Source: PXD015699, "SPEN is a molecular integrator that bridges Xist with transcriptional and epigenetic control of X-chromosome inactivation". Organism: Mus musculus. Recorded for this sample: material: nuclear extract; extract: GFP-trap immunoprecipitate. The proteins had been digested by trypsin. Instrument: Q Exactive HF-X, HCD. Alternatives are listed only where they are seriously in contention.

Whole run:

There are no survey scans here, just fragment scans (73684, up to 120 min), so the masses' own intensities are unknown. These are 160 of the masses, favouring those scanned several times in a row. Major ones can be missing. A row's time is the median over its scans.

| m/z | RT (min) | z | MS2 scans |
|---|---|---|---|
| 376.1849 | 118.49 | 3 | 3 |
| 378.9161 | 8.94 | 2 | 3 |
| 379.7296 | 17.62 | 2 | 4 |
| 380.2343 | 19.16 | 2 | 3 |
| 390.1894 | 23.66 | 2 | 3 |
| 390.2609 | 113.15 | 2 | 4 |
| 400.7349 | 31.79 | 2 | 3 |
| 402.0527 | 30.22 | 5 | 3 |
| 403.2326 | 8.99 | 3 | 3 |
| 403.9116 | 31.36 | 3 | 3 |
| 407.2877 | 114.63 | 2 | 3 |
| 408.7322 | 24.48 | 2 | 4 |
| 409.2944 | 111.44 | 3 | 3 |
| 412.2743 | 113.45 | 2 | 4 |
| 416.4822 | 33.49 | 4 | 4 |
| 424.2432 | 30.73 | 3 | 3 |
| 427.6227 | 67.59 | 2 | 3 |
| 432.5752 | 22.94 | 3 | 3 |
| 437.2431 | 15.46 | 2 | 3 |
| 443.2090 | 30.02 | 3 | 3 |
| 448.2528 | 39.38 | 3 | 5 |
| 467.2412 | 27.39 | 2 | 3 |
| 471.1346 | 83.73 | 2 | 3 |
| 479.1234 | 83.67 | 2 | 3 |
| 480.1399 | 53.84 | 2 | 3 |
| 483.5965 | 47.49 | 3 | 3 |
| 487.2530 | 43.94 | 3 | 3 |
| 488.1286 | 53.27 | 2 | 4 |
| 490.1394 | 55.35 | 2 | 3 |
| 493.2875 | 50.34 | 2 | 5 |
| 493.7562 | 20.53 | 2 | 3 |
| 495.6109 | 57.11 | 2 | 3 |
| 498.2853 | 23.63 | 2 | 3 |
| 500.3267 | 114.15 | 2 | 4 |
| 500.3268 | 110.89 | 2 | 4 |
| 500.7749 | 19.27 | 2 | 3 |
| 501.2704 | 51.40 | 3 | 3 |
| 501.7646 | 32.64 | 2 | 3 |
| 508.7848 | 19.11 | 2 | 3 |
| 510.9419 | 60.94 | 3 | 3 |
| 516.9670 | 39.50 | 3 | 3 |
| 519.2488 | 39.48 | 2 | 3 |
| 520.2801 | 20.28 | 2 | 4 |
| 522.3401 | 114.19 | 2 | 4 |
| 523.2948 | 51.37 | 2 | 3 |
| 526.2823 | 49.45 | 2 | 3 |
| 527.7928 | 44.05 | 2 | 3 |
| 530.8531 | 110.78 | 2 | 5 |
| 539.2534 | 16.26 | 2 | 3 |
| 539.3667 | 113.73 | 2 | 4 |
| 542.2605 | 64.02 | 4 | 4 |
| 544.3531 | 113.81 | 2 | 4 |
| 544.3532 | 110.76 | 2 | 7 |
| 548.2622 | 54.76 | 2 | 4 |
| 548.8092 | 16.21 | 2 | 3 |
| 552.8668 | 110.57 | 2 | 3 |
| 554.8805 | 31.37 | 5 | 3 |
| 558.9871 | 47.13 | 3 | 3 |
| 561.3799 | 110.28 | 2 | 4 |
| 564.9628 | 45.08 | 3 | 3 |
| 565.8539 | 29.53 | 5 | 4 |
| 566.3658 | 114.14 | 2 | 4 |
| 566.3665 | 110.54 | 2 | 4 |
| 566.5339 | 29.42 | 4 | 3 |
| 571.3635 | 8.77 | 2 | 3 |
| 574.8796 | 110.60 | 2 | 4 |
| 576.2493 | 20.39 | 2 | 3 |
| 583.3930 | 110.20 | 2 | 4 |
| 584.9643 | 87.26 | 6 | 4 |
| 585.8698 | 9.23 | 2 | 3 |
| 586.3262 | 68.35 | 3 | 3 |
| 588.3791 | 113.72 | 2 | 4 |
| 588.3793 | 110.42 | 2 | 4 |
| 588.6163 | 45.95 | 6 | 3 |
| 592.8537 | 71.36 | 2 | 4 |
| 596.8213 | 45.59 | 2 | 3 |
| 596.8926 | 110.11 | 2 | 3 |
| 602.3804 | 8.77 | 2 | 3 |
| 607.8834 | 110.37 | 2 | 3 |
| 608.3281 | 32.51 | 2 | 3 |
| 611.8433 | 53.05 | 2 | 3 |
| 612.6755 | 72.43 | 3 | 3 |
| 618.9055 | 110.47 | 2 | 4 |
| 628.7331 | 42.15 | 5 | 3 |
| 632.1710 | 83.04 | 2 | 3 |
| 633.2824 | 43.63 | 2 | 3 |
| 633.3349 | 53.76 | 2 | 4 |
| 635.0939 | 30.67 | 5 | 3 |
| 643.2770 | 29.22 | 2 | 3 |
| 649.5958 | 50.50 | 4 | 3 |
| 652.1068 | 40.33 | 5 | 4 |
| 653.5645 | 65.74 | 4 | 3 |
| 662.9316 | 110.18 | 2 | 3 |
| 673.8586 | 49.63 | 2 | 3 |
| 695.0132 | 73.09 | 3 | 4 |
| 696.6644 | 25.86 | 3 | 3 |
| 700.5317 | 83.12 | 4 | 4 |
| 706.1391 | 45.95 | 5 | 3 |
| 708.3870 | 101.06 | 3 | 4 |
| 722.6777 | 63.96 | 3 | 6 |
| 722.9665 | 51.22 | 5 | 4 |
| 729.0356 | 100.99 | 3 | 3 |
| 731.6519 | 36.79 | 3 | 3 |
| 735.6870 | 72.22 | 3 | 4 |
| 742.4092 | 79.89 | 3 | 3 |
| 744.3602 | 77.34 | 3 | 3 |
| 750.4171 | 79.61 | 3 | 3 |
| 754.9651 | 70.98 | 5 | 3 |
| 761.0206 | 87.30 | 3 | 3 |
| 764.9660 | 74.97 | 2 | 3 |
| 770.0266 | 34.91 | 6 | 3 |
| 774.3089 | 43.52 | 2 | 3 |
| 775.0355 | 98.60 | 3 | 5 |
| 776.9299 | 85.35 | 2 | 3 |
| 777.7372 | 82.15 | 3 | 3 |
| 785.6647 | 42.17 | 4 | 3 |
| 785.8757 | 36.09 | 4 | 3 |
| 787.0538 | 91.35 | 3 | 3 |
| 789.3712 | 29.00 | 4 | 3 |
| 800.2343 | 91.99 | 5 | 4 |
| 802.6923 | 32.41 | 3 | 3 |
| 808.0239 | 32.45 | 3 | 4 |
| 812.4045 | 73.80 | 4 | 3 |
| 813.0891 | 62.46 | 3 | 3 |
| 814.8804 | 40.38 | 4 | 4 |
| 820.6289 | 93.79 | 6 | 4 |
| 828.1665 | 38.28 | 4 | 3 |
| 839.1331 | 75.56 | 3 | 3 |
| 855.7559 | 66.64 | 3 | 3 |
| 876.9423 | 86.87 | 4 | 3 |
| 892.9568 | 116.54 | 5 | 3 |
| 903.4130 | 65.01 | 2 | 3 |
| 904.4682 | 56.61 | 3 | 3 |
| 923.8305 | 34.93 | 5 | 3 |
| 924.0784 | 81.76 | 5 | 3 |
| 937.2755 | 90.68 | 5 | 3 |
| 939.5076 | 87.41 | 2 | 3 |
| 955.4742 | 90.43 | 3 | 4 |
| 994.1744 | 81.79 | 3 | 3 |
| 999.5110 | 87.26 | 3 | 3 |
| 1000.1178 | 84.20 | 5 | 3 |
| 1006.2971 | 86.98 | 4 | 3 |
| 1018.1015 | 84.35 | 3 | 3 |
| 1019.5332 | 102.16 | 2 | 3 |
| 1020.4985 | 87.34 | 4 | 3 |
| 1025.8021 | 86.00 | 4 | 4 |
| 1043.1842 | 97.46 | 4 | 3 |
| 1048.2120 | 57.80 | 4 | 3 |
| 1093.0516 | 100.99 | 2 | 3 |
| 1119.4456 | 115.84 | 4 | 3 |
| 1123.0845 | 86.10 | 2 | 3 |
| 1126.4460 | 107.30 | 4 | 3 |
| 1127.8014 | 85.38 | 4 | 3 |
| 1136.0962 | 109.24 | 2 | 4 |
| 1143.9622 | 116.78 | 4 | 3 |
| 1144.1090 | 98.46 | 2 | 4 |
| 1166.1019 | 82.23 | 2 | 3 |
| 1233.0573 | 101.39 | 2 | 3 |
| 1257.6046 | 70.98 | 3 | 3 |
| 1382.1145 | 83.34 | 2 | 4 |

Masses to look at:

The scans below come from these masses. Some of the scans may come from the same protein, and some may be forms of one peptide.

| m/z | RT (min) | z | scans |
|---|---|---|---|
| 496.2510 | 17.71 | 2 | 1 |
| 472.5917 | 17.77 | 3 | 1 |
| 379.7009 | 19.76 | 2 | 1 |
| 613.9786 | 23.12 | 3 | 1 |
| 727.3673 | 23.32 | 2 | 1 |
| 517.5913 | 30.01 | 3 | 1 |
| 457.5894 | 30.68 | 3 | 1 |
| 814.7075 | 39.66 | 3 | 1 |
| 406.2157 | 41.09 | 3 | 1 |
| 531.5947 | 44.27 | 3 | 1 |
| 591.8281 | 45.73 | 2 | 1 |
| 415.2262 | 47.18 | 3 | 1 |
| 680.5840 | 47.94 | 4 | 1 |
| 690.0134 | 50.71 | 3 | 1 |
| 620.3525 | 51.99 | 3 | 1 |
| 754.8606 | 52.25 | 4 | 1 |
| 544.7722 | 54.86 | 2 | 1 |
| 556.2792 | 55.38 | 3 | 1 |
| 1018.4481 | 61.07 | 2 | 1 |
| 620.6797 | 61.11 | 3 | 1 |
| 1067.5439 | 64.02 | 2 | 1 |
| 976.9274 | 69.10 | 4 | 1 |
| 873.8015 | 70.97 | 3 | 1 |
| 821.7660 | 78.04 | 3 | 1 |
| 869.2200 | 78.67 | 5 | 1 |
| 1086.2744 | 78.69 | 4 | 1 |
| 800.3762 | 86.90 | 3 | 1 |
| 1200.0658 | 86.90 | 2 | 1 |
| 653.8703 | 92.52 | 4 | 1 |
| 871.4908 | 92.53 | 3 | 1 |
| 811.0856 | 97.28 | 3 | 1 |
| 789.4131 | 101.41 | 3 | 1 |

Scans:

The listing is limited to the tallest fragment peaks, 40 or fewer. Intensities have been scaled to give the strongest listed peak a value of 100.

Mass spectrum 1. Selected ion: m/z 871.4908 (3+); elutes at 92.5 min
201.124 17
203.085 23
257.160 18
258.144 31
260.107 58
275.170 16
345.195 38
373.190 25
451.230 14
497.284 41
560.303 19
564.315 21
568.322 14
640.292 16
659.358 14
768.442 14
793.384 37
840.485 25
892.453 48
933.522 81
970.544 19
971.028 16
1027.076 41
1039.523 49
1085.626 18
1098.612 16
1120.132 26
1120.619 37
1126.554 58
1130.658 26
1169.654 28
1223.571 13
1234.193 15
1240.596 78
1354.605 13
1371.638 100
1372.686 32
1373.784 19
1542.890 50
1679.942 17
What each peak is: y7 (933.52); b14 (1542.89); b18(2+) (1027.08); y2-NH3 (258.14); b20(2+) (1169.65); b19(2+) (1120.13); b10 (1130.66); b15(2+) (840.49); b17(2+) (970.54); y2-H2O (257.16); b15 (1679.94); y2 (275.17); int(PYLWV) (659.36)
Ranking:
* VGILTLRDYVLELGHPYLWVQK: 0.90
Protein: THO complex subunit 5 homolog (Thoc5, Q8BKT7)

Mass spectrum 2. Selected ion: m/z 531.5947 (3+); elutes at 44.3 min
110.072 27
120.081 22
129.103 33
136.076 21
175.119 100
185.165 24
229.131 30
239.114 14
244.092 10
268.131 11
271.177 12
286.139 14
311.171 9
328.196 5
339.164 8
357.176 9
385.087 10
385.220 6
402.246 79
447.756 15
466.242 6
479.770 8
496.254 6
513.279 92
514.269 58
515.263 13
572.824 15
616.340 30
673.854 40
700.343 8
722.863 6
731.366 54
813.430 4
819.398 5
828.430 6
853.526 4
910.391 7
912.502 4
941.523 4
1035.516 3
What each peak is: y1 (175.12); y13(2+) (731.37); y12(2+) (673.85); y11(2+) (616.34); y10(2+) (572.82); y8(2+) (479.77); y7-NH3 (828.43); y8-NH3 (941.52)
Ranking:
* MDDSSVLEATRVNR: 0.90
Protein: a variant or close relative of PALM2-AKAP2 fusion protein (Pakap, O54931)

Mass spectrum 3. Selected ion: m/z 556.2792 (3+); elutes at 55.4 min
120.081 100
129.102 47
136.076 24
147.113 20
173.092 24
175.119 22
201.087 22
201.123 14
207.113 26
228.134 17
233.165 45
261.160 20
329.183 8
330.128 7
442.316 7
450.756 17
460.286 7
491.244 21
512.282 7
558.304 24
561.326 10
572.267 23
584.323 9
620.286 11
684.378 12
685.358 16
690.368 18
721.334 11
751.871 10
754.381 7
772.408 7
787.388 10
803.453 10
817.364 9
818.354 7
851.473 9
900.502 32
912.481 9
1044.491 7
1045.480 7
What each peak is: no assignments
Ranking: no peptide assigned

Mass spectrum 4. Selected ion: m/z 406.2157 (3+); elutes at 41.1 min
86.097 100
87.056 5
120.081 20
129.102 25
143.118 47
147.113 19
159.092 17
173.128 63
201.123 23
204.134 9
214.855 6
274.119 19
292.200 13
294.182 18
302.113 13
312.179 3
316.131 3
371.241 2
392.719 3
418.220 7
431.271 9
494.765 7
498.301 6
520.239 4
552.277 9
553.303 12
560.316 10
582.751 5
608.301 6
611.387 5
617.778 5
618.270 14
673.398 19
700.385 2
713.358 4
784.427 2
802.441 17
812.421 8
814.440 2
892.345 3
What each peak is: imm(L/I) (86.10); y1-H2O (129.10); a2 (201.12); int(DW-CO) (274.12); y5 (673.40); y1 (147.11); y6 (802.44); imm(W) (159.09); int(DW) (302.11); y4 (560.32); y8(2+) (552.28); y3 (431.27); y7(2+) (494.77); int(WE) (316.13); y6-H2O(2+) (392.72); y6-H2O (784.43)
Ranking:
* LDWELEQRK: 0.99
Protein: THO complex subunit 5 homolog (Thoc5, Q8BKT7)

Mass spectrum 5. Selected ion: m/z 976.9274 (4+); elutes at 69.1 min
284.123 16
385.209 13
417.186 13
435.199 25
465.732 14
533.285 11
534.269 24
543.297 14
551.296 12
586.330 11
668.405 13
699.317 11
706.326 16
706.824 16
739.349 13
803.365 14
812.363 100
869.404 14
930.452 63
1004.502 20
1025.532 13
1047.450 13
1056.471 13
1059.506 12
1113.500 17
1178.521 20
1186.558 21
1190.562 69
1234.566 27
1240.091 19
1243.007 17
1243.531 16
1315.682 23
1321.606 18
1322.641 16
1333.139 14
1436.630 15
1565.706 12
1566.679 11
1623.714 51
What each peak is: y12(2+) (812.36); y12 (1623.71); b10 (1234.57); y7 (1004.50); y17(2+) (1113.50); b4 (543.30); y12-H2O(2+) (803.37); y5 (739.35); y16-NH3(2+) (1047.45); y10(2+) (699.32)
Ranking:
* WKDLPYDQSTWEEDEMNIPEYDDHKQSYWR picked at isotope +1: 0.55
* anything else: 0.45
Protein: Chromodomain helicase DNA binding protein 3 (Chd3, B1AR17), if the peptide is right

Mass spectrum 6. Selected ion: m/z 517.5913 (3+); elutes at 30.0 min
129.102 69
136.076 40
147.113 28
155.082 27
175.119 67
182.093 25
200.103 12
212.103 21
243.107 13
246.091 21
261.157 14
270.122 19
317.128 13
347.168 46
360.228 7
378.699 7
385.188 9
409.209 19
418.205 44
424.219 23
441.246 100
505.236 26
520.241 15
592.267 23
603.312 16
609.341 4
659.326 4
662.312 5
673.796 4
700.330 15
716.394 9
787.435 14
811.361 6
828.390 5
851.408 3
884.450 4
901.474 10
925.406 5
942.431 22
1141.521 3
What each peak is: b4 (441.25); y1-H2O (129.10); imm(Y) (136.08); y1 (147.11); b4-NH3 (424.22); y7 (942.43); y3 (409.21); y4-NH3 (520.24); y5 (700.33); y6-NH3 (811.36); y7-NH3 (925.41); y6 (828.39); b6 (609.34)
Ranking:
* KTPNPANQYQFDK: 0.99
Protein: THO complex subunit 5 homolog (Thoc5, Q8BKT7)

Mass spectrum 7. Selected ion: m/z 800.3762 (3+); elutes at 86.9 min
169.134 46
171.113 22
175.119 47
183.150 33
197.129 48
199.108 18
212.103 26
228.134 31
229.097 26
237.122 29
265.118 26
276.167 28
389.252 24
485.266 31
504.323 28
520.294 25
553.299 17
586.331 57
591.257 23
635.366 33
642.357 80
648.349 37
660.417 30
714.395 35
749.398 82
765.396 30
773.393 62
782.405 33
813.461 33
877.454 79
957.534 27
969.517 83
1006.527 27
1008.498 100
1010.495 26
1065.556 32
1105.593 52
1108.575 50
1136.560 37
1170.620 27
What each peak is: y8 (1008.50); y6 (749.40); y7 (877.45); y1 (175.12); y9 (1136.56); y5 (648.35); y2 (276.17); y4 (520.29); y3 (389.25); int(PMSFQ) (591.26); b2 (171.11)
Ranking:
* LGAQWGGMPMSFQMQTQMLTR: 0.99
Protein: Histone-lysine N-methyltransferase SETD1A (Setd1a, E9PYH6)

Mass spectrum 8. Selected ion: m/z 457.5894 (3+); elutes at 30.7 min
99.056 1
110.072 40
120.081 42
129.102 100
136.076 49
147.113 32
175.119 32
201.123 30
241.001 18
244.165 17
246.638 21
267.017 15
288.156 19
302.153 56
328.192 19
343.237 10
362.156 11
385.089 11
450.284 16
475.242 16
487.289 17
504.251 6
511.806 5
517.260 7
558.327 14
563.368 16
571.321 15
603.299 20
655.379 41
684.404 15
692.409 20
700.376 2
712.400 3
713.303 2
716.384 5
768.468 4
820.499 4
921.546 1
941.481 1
What each peak is: y1-H2O (129.10); b5(2+) (302.15); y7 (655.38); imm(H) (110.07); y1 (147.11); b5 (603.30); y7(2+) (328.19); y5 (487.29); b4 (475.24); y6 (558.33); b3 (362.16); b6 (716.38); y8 (768.47)
Ranking:
* HSHLQLPAGPVSK: 0.99
Protein: Cyclin-T1 (Ccnt1, Q9QWV9)
Further peaks fit a co-eluting peptide: M(ox)LDHEYTTKEIFRK, charge 4, m/z 457.48; its peaks: y3 (450.28); y4 (563.37); y5 (692.41); y6 (820.50); y7 (921.55)

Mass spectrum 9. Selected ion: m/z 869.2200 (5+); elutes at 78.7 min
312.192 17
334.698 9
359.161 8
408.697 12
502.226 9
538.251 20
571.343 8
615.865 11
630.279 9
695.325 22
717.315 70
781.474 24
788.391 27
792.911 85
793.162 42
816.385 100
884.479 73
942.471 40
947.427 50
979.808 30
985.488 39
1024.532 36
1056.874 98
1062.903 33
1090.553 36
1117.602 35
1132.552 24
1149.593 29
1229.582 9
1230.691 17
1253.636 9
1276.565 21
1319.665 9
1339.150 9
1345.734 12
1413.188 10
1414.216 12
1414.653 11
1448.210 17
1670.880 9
What each peak is: b7 (816.39); y16(2+) (884.48); b6 (717.32); b8 (947.43); y26(3+) (942.47); a7 (788.39); b13(2+) (695.33); b12 (1276.57); int(PPDLD) (538.25); y11 (1230.69); b7(2+) (408.70); y12 (1345.73); y11(2+) (615.87); y26(2+) (1413.19); y23(2+) (1253.64); b12-NH3(2+) (630.28); y15 (1670.88); b4 (502.23); b6(2+) (359.16)
Ranking:
* SREESQVMGTGNLQSTMLEGHGMNPPDLDLSAIDDKILSR: 0.90
Protein: HAUS augmin-like complex subunit 8 (Haus8, Q99L00)

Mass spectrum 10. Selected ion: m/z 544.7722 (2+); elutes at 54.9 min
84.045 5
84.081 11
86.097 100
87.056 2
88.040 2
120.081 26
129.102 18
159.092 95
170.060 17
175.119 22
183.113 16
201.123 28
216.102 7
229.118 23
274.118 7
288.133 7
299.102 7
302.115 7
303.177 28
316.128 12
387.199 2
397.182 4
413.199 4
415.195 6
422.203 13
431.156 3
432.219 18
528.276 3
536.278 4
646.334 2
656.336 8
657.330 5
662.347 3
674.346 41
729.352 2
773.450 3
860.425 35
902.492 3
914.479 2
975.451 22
Compared with scan 4, this peptide measures about 128.10 Da lighter. Shifted by that mass: scan 4's y3 to 303.18 (y2 here), y4 to 432.22 (y3 here), y6 to 674.35 (y5 here).
What each peak is: imm(L/I) (86.10); imm(W) (159.09); y5 (674.35); y6 (860.43); a2 (201.12); y2 (303.18); b2 (229.12); y7 (975.45); y1 (175.12); y3 (432.22); y6-NH3(2+) (422.20); int(WE) (316.13); y5-H2O (656.34); int(DW) (302.12); int(DW-CO) (274.12); int(WE-CO) (288.13); b3 (415.20); imm(E-H2O) (84.05); b5 (657.33); b3-H2O (397.18); int(DWE) (431.16); y4-NH3 (528.28); imm(D) (88.04); a3 (387.20)
Ranking:
* LDWELEQR: 0.99
Protein: THO complex subunit 5 homolog (Thoc5, Q8BKT7)

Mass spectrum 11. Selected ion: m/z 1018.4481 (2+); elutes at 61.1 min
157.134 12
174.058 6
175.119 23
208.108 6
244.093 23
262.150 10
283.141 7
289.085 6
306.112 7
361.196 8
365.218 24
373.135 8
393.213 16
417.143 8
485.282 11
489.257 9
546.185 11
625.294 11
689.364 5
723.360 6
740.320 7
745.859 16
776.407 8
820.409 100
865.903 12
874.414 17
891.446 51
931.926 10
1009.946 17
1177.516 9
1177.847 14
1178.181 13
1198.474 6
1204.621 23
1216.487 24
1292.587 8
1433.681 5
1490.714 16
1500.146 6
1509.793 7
What each peak is: y6 (820.41); y7 (891.45); b12 (1216.49); y10 (1204.62); y1 (175.12); int(DQ) (244.09); y16(2+) (874.41); y14(2+) (745.86); y14 (1490.71); y16-NH3(2+) (865.90); b4 (546.19); y17(2+) (931.93); y3 (489.26); b3 (417.14); y2 (361.20); int(DQE) (373.14); b2 (289.09); b12-H2O (1198.47); y5 (723.36); b1 (174.06); y13 (1433.68)
Ranking:
* (ac)-MDQEGGGDGQKAPSFQWR: 0.99
Protein: Histone-lysine N-methyltransferase SETD1A (Setd1a, E9PYH6)

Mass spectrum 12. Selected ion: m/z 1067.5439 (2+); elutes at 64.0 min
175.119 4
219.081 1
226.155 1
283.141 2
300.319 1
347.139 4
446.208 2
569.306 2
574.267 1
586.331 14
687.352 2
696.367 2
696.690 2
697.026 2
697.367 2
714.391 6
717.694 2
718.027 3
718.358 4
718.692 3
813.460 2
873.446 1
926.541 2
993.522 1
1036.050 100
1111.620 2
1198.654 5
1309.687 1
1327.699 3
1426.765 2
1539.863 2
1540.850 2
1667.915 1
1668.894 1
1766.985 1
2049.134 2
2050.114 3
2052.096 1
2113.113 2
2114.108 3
What each peak is: y6 (714.39); y1 (175.12); y7 (813.46); y6-NH3 (697.37); y6-H2O (696.37); y8 (926.54)
Ranking:
* VFVSTDDLLDCLVNPQVTR: 0.60
* anything else: 0.40
Protein: HSPB1-associated protein 1 (Hspbap1, Q8BK58), if the peptide is right

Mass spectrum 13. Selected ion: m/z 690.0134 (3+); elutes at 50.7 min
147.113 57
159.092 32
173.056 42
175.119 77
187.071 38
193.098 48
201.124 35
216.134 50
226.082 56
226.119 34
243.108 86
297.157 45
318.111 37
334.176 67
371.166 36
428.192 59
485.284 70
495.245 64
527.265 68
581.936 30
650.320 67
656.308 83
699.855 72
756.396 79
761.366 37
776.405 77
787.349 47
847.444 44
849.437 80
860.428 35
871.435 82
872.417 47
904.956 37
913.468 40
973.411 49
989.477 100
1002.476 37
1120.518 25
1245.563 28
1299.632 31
What each peak is: b2 (243.11); y13(2+) (849.44); y12(2+) (756.40); y11(2+) (699.86); y10(2+) (650.32); int(AYV) (334.18); y1 (147.11); b2-NH3 (226.08); y14(2+) (913.47); y14-NH3(2+) (904.96); b3 (371.17); imm(W) (159.09); y10 (1299.63)
Ranking:
* NQQWLVYDQQREAYVK: 0.90
Protein: Centrosomal protein of 55 kDa (Cep55, Q8BT07)

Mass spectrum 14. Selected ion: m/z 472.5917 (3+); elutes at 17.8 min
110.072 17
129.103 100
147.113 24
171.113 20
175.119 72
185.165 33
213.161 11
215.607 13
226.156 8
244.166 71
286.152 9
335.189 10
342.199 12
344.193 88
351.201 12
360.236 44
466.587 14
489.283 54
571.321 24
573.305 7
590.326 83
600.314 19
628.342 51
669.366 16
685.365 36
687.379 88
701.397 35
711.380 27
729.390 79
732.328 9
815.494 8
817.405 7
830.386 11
What each peak is: y6(2+) (344.19); y6 (687.38); y5 (590.33); b7 (729.39); y1 (175.12); y4 (489.28); b6 (628.34); y3 (360.24); a7 (701.40); a2 (185.17); b7-H2O (711.38); b5 (571.32); y6-H2O (669.37); precursor-H2O(3+) (466.59); b2 (213.16); y6-H2O(2+) (335.19); y5-NH3 (573.31)
Ranking:
* VIRSDGTPTEGKR: 0.99
Protein: THO complex subunit 5 homolog (Thoc5, Q8BKT7)

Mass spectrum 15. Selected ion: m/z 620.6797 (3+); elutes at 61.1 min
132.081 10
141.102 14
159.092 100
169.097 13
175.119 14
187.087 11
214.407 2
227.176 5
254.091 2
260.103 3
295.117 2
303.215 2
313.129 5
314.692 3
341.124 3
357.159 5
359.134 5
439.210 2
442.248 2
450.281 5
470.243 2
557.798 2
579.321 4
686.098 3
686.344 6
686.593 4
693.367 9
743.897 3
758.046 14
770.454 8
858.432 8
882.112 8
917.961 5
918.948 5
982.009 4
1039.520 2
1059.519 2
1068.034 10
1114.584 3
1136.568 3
What each peak is: y1 (175.12); y6 (770.45); b2 (227.18); y13(2+) (743.90); y9 (1114.58); y9(2+) (557.80)
Ranking:
* LLFSATLTQDPEKLQR: 0.90
Protein: ATP-dependent RNA helicase DDX51 (Ddx51, Q6P9R1)

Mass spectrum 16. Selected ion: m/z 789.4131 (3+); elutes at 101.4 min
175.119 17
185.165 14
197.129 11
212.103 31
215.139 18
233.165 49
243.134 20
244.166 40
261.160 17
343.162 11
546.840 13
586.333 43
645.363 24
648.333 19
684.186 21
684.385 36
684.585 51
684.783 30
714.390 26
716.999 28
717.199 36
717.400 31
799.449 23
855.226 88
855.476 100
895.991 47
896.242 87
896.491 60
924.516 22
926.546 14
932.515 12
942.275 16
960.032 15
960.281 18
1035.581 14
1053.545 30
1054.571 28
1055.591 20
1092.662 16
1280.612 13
What each peak is: a2 (233.17); y17(2+) (1053.55); y5 (648.33); y1 (175.12); b2 (261.16); y10 (1280.61)
Ranking:
* FIDQVIEKIEDFLQSEEKR: 0.60
* anything else: 0.40
Protein: Poly(A)-specific ribonuclease PARN (Parn, Q8VDG3), if the peptide is right

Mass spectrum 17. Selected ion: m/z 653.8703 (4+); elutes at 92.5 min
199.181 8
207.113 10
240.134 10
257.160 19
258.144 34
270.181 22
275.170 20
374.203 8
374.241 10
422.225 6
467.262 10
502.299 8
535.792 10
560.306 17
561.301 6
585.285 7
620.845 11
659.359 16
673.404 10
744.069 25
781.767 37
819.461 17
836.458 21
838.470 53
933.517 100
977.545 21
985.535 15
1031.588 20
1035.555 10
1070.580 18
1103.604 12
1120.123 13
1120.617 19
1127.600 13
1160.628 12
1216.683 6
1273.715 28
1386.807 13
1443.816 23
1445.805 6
Same neutral mass as scan 1, at another charge and at about the same time. The peaks in common include that scan's b19(2+), y2 and y7.
What each peak is: y7 (933.52); y21(3+) (838.47); y19(3+) (781.77); y2-NH3 (258.14); y18(3+) (744.07); b3 (270.18); y6 (836.46); y2 (275.17); b9 (1031.59); y2-H2O (257.16); b19(2+) M+1 (1120.62); y8 (1070.58); y20(3+) (819.46); int(PYLWV) (659.36); y9 (1127.60); b19(2+) (1120.12); y10(2+) (620.85); y7(2+) (467.26); y3 (374.24); y8(2+) (535.79); y5 (673.40)
Ranking:
* VGILTLRDYVLELGHPYLWVQK: 0.99
Protein: THO complex subunit 5 homolog (Thoc5, Q8BKT7)

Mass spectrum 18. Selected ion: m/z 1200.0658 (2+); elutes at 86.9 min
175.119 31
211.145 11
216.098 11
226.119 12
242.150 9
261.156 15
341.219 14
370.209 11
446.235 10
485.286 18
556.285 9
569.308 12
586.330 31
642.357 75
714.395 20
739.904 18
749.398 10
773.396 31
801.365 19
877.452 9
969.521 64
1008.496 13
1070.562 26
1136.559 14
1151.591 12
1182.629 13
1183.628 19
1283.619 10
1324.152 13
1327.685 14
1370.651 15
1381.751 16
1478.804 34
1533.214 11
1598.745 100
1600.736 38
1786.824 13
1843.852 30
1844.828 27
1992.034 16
Same neutral mass as scan 7, at another charge and at about the same time. Recurring here: scan 7's y1, y6, y7, y8 and y9.
What each peak is: y13 (1598.75); y1 (175.12); y16 (1843.85); b8 (801.37); y11 (1370.65); y9 (1136.56); y15 (1786.82); y8 (1008.50); b4 (370.21); y6 (749.40); y10 (1283.62); b3 (242.15); b5 (556.29); y7 (877.45)
Ranking:
* LGAQWGGMPMSFQMQTQMLTR: 0.99
Protein: Histone-lysine N-methyltransferase SETD1A (Setd1a, E9PYH6)

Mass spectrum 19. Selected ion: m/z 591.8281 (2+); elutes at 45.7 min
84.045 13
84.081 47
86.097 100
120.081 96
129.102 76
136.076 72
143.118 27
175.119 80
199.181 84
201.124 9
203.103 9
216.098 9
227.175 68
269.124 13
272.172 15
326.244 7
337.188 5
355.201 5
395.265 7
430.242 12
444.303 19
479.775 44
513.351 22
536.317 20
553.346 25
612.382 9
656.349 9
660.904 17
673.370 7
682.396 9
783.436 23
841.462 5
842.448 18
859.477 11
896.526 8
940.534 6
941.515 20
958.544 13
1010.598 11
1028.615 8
What each peak is: imm(L/I) (86.10); y1 (175.12); y5 (553.35); y7 (783.44); y5-NH3 (536.32); y2 (272.17); imm(E-H2O) (84.05); b4-H2O (269.12); y6 (682.40); b3 (216.10); y8 (896.53)
Ranking:
* GASALTEPLAPR: 0.99
Protein: HSPB1-associated protein 1 (Hspbap1, Q8BK58)

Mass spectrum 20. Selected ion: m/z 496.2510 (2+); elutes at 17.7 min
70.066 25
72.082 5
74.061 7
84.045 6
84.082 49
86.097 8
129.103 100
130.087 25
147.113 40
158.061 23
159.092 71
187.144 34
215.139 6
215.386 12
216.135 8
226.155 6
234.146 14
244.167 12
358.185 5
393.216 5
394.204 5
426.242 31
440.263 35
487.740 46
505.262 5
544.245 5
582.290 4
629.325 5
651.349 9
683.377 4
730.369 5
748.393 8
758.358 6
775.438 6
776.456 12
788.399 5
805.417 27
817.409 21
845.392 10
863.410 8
What each peak is: y1-H2O (129.10); imm(W) (159.09); imm(K-NH3) (84.08); precursor-NH3(2+) (487.74); y1 (147.11); y8 (805.42); y1-NH3 (130.09); imm(P) (70.07); y2 (234.15); b8 (845.39); y7 (748.39); y2-H2O (216.14); b7 (758.36); y8-H2O(2+) (394.20); y8-NH3 (788.40); y5 (505.26); a7 (730.37)
Ranking:
* WGSRPSSSK: 0.99
Protein: Centrosomal protein of 55 kDa (Cep55, Q8BT07)

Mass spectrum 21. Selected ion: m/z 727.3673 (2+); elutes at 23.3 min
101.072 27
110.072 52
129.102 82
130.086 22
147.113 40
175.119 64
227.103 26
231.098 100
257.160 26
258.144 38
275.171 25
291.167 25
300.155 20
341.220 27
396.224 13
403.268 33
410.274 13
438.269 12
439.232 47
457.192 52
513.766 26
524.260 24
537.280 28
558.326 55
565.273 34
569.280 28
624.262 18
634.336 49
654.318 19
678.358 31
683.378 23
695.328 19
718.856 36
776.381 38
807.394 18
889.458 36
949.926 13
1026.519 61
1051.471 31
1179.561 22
What each peak is: y1-H2O (129.10); y8 (1026.52); imm(H) (110.07); y10(2+) (634.34); y1 (147.11); y2-NH3 (258.14); y6 (776.38); y7 (889.46); precursor-NH3(2+) (718.86); b5 (565.27); y3 (403.27); b9 (1051.47); b6 (678.36); y9-NH3(2+) (569.28); a5 (537.28); imm(Q) (101.07); y2-H2O (257.16); y8(2+) (513.77); y2 (275.17); y1-NH3 (130.09); b10 (1179.56); b3 (300.16); b11(2+) (654.32); b7 (807.39)
Ranking:
* ADIQHLEEDKQK: 0.99
Protein: Centrosomal protein of 55 kDa (Cep55, Q8BT07)

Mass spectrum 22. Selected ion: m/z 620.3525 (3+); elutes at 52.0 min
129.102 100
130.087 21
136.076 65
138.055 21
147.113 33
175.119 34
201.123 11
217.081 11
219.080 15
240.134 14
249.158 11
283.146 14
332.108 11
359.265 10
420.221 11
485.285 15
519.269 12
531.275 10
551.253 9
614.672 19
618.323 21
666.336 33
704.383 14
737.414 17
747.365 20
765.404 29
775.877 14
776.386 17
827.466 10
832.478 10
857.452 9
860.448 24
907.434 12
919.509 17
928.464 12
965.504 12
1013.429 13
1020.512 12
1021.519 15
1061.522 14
What each peak is: y1-H2O (129.10); y1 (147.11); y1-NH3 (130.09); y8 (919.51); y6 (704.38); b2-NH3 (240.13); y7 (832.48); y3 (359.27); b7 (827.47)
Ranking:
* KQQLLESLSKETDVLK: 0.90
Protein: Centrosomal protein of 55 kDa (Cep55, Q8BT07)

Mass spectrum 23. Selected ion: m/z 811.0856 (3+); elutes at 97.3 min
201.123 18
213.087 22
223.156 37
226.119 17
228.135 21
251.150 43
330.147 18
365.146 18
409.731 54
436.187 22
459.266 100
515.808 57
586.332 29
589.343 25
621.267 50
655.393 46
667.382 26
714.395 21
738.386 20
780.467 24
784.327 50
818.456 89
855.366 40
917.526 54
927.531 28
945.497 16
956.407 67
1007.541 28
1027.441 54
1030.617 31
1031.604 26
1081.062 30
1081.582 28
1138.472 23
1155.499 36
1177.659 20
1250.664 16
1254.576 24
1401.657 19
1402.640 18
What each peak is: b8(2+) (459.27); b7 (818.46); y9 (956.41); b9(2+) (515.81); y10 (1027.44); b7(2+) (409.73); b8 (917.53); y6 (621.27); y7 (784.33); b6 (655.39); b2 (251.15); y8 (855.37); a2 (223.16); y11 (1155.50); b9 (1030.62); int(PPPLYV) (667.38); b10(2+) (589.34); y12 (1254.58); y11-NH3 (1138.47); y4 (436.19); int(VQ) (228.14); y13 (1401.66); y3 (365.15)
Ranking:
* HLPPPLYVLFVQATAYGQACDK: 0.99
Protein: THO complex subunit 5 homolog (Thoc5, Q8BKT7)

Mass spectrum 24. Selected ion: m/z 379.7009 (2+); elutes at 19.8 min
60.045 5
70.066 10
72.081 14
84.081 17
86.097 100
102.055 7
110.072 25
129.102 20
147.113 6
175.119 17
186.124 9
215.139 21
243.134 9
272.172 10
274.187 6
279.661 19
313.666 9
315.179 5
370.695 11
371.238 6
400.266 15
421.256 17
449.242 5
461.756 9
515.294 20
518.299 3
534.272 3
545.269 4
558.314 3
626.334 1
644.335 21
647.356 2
What each peak is: no assignments
Ranking: unknown

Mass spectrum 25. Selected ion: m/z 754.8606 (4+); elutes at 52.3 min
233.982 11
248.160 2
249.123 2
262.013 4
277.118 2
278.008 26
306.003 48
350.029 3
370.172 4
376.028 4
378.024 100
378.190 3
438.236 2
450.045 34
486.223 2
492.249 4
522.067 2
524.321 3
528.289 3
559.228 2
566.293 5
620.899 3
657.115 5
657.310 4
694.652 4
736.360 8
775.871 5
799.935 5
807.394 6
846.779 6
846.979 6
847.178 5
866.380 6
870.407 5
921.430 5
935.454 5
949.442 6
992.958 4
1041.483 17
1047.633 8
What each peak is: y19(2+) (1041.48); b8 (736.36); y17(2+) (949.44); b9 (807.39); b10 (935.45); y18(2+) (992.96); y19(3+) (694.65); b4 (370.17)
Ranking:
* GPSQPPTAAQPSGPVNMEETRPEGGYFSK: 0.60
* anything else: 0.40
Protein: PALM2-AKAP2 fusion protein (Pakap, O54931), if the peptide is right

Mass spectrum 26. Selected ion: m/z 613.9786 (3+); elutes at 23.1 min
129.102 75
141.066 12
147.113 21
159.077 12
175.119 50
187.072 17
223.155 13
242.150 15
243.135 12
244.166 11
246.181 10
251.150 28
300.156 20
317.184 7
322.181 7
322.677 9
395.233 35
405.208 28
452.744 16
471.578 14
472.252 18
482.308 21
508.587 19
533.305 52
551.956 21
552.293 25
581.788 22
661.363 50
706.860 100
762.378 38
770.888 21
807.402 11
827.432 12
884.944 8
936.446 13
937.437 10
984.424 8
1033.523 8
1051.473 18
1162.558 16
Against scan 21, the neutral mass is about 386.19 Da heavier. Recurring here: scan 21's b3, b7 and b9. Moved by the same mass, divided by the ion's charge: that scan's y1 to 533.31 (y4 here), y2 to 661.36 (y5 here), y6 to 1162.56 (y9 here), y8(2+) to 706.86 (y11(2+) here), y10(2+) to 827.43 (y13(2+) here).
What each peak is: y11(2+) (706.86); y4 (533.31); y1 (175.12); y5 (661.36); y12-NH3(2+) (762.38); y6(2+) (395.23); y3 (405.21); int(HL) (251.15); y13(3+) M+1 (552.29); y9(2+) (581.79); y12(2+) (770.89); y13(3+) (551.96); b3 (300.16); b9 (1051.47); b2 (187.07); y7(2+) (452.74); y9 (1162.56); int(IQ) (242.15); b8 (936.45); int(HL-CO) (223.16); a2 (159.08); y13(2+) (827.43); int(LE) (243.14); b7 (807.40); y5-NH3(2+) (322.68); y14(2+) (884.94); y8 (1033.52); y5-H2O(2+) (322.18)
Ranking:
* ADIQHLEEDKQKTER: 0.99
Protein: Centrosomal protein of 55 kDa (Cep55, Q8BT07)

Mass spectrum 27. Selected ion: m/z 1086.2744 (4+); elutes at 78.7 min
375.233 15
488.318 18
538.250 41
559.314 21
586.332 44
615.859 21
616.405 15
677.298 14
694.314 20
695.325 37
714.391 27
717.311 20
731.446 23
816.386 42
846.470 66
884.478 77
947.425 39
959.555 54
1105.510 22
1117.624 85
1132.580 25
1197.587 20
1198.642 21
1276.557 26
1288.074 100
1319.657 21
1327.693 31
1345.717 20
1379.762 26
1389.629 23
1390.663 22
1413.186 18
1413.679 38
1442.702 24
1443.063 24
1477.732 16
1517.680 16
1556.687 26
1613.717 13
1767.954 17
The same neutral mass as scan 9, at another charge and at about the same time. Shared peaks include scan 9's b7, b8, b12, b13(2+), y11(2+), y12, y16(2+) and y26(2+).
What each peak is: b24(2+) (1288.07); y10 (1117.62); y16(2+) (884.48); y7 (846.47); y8 (959.56); b7 (816.39); int(PPDLD) (538.25); b8 (947.43); y26(2+) M+1 (1413.68); b13(2+) (695.33); b29(2+) (1556.69); b12 (1276.56); y21(2+) (1132.58); y6 (731.45); b13 (1389.63); b10 (1105.51); y11(2+) (615.86); y10(2+) (559.31); b6 (717.31); y12 (1345.72); y26(2+) (1413.19); y4 (488.32); y16 (1767.95); b14 (1517.68); y5 (616.41); y3 (375.23)
Ranking:
* SREESQVMGTGNLQSTMLEGHGMNPPDLDLSAIDDKILSR: 0.90
Protein: HAUS augmin-like complex subunit 8 (Haus8, Q99L00)

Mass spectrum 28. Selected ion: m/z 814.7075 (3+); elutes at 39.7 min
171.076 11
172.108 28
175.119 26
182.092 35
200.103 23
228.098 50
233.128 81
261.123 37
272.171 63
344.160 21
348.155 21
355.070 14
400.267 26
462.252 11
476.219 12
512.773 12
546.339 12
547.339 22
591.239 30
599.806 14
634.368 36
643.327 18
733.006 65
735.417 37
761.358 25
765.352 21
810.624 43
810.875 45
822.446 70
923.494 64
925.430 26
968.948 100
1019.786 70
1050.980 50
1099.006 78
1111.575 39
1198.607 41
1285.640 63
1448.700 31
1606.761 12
What each peak is: y18(2+) (968.95); int(PY-CO) (233.13); y20(2+) (1099.01); y7 (822.45); y20(3+) (733.01); y8 (923.49); y2 (272.17); y12 (1285.64); b3-H2O (228.10); y11 (1198.61); y10 (1111.58); y6 (735.42); int(PY) (261.12); y5 (634.37); y13 (1448.70); int(PYSQD) (591.24); y3 (400.27); y17(2+) (925.43); y1 (175.12); y4 (547.34); int(PYS) (348.16); y12(2+) (643.33); y11(2+) (599.81); y9(2+) (512.77); y15 (1606.76); y8(2+) (462.25)
Ranking:
* GSTPYSQDSAYSSSTTSTSFKPR: 0.99
Protein: Histone-lysine N-methyltransferase SETD1A (Setd1a, E9PYH6)

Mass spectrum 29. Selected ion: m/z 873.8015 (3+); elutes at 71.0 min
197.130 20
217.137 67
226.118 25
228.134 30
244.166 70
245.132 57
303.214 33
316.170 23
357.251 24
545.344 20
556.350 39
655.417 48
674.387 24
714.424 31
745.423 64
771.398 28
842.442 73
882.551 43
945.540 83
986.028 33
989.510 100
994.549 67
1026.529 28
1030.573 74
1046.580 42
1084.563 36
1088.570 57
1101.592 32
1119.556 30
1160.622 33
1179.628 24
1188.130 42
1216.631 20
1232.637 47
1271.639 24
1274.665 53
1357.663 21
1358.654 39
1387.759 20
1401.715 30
What each peak is: y8 (945.54); y17(2+) (994.55); a2 (217.14); y6 (745.42); b2 (245.13); y11 (1274.67); b11 (1232.64); y9 (1046.58); y21(2+) (1188.13); y10 (1160.62); y17-NH3(2+) (986.03); y2 (303.21); int(PFKDII) (714.42); b10 (1119.56); int(IN) (228.13); int(QP) (226.12); y5 (674.39); y21-NH3(2+) (1179.63); b3 (316.17); y12 (1387.76); y4 (545.34)
Ranking:
* LMASTQPFKDIINNTSLAELEKR: 0.99
Protein: Poly(A)-specific ribonuclease PARN (Parn, Q8VDG3)

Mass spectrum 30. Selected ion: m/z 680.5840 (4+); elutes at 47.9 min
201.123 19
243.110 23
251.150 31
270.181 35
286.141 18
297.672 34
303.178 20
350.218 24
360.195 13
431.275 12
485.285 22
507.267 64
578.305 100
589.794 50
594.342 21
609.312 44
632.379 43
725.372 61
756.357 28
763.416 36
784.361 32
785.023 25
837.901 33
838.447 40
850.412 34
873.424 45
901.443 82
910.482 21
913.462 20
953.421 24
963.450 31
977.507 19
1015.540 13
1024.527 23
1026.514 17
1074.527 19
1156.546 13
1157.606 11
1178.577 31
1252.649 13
What each peak is: y4(2+) (297.67); y14-H2O(2+) (837.90); y4 (594.34); y2 (303.18); b2 (201.12); y3 (431.28)
Ranking:
* LSLPGGSSTVQCPSMEEIHTAYKQR: 0.60
* anything else: 0.40
Protein: Leucine-rich repeat serine/threonine-protein kinase 1 (Lrrk1, Q3UHC2), if the peptide is right

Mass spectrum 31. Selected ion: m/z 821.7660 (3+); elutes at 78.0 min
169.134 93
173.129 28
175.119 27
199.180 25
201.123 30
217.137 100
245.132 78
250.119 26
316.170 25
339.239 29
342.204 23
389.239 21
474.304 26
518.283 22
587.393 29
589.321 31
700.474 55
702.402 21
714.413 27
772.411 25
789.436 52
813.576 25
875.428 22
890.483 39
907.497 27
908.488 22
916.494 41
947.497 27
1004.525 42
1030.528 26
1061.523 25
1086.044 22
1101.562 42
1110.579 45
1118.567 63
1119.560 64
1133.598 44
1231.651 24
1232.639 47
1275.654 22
Against scan 29, this peptide measures about 156.11 Da lighter. Shared peaks include scan 29's b2, b3, b10 and b11. Moved by the same mass: that scan's y4 to 389.24 (y3 here), y5 to 518.28 (y4 here), y6 to 589.32 (y5 here), y8 to 789.44 (y7 here), y9 to 890.48 (y8 here).
What each peak is: a2 (217.14); b2 (245.13); b10 (1119.56); y10 (1118.57); y7 (789.44); b11 (1232.64); b9 (1004.53); y16(2+) (916.49); y8 (890.48); y5 (589.32); int(SL) (201.12); int(SL-CO) (173.13); y16-H2O(2+) (907.50); y7-NH3 (772.41); b3 (316.17); y11 (1231.65); int(DII) (342.20); b20-NH3(2+) (1086.04); y4 (518.28); y6 (702.40); y3 (389.24)
Ranking:
* LMASTQPFKDIINNTSLAELEK: 0.99
Protein: Poly(A)-specific ribonuclease PARN (Parn, Q8VDG3)

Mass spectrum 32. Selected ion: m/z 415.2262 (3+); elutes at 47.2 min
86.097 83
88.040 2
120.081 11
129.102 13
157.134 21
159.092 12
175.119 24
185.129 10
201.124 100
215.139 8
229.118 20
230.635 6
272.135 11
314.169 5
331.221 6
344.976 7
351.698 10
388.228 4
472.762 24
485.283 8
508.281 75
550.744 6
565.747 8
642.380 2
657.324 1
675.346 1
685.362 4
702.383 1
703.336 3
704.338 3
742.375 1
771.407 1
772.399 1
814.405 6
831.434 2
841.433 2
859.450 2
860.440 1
What each peak is: a2 (201.12); imm(L/I) (86.10); y8(2+) (508.28); y1 (175.12); y7(2+) (472.76); int(LA-CO) (157.13); b2 (229.12); int(LA) (185.13); y5(2+) (351.70); y2 (331.22); y3(2+) (230.64); y6-NH3 (814.41); int(AIE) (314.17); y5-NH3 (685.36); y6 (831.43); a1 (88.04); y5 (702.38)
Ranking:
* DLAIEIEERR: 0.99
Protein: a variant or close relative of THO complex subunit 5 homolog (Thoc5, Q8BKT7)

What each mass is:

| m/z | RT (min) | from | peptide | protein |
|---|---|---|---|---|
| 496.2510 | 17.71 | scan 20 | WGSRPSSSK | Cep55 |
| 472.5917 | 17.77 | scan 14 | VIRSDGTPTEGKR | Thoc5 |
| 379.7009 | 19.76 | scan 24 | unknown | - |
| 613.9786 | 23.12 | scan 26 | ADIQHLEEDKQKTER | Cep55 |
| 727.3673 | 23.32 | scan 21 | ADIQHLEEDKQK | Cep55 |
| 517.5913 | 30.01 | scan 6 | KTPNPANQYQFDK | Thoc5 |
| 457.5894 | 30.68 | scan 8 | HSHLQLPAGPVSK | Ccnt1 |
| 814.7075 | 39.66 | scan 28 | GSTPYSQDSAYSSSTTSTSFKPR | Setd1a |
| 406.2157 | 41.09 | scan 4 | LDWELEQRK | Thoc5 |
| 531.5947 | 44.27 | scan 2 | MDDSSVLEATRVNR | a variant or close relative of Pakap |
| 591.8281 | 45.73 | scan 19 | GASALTEPLAPR | Hspbap1 |
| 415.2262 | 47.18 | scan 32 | DLAIEIEERR | a variant or close relative of Thoc5 |
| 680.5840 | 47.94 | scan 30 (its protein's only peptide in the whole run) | LSLPGGSSTVQCPSMEEIHTAYKQR (uncertain) | Lrrk1, if the peptide is right (rests on one peptide) |
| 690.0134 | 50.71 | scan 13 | NQQWLVYDQQREAYVK | Cep55 |
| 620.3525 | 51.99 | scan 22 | KQQLLESLSKETDVLK | Cep55 |
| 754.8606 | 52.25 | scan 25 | GPSQPPTAAQPSGPVNMEETRPEGGYFSK (uncertain) | Pakap, if the peptide is right |
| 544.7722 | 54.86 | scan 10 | LDWELEQR | Thoc5 |
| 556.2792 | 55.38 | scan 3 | unknown | - |
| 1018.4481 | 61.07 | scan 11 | (ac)-MDQEGGGDGQKAPSFQWR | Setd1a |
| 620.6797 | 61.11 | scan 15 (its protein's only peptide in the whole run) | LLFSATLTQDPEKLQR | Ddx51 (rests on one peptide) |
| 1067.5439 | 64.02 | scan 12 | VFVSTDDLLDCLVNPQVTR (uncertain) | Hspbap1, if the peptide is right |
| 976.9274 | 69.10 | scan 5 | WKDLPYDQSTWEEDEMNIPEYDDHKQSYWR picked at isotope +1 (uncertain) | Chd3, if the peptide is right |
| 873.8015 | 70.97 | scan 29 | LMASTQPFKDIINNTSLAELEKR | Parn |
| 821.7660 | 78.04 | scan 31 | LMASTQPFKDIINNTSLAELEK | Parn |
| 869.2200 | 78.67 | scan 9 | SREESQVMGTGNLQSTMLEGHGMNPPDLDLSAIDDKILSR | Haus8 |
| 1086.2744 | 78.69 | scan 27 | SREESQVMGTGNLQSTMLEGHGMNPPDLDLSAIDDKILSR | Haus8 |
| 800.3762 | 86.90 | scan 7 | LGAQWGGMPMSFQMQTQMLTR | Setd1a |
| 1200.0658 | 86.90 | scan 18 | LGAQWGGMPMSFQMQTQMLTR | Setd1a |
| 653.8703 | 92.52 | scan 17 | VGILTLRDYVLELGHPYLWVQK | Thoc5 |
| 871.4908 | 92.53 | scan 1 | VGILTLRDYVLELGHPYLWVQK | Thoc5 |
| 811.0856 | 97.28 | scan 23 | HLPPPLYVLFVQATAYGQACDK | Thoc5 |
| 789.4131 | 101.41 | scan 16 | FIDQVIEKIEDFLQSEEKR (uncertain) | Parn, if the peptide is right |

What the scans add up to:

- Scans 1, 4, 6, 10, 14, 17, 23 and 32: 7 peptides of THO complex subunit 5 homolog (Thoc5, Q8BKT7) or of its close relatives.
- Scans 7, 11, 18 and 28: 3 peptides of Histone-lysine N-methyltransferase SETD1A (Setd1a, E9PYH6). These scans cover residues 1-18, 277-299 and 684-704 of its 1716 residues.
- Scans 13, 20, 21, 22 and 26: 5 peptides of Centrosomal protein of 55 kDa (Cep55, Q8BT07). These scans cover residues 14-22, 114-129, 181-196 and 288-302 of its 462 residues.
- Scans 29 and 31: 2 peptides of Poly(A)-specific ribonuclease PARN (Parn, Q8VDG3). These scans cover residues 320-342 of its 624 residues. Scan 16 may belong here too.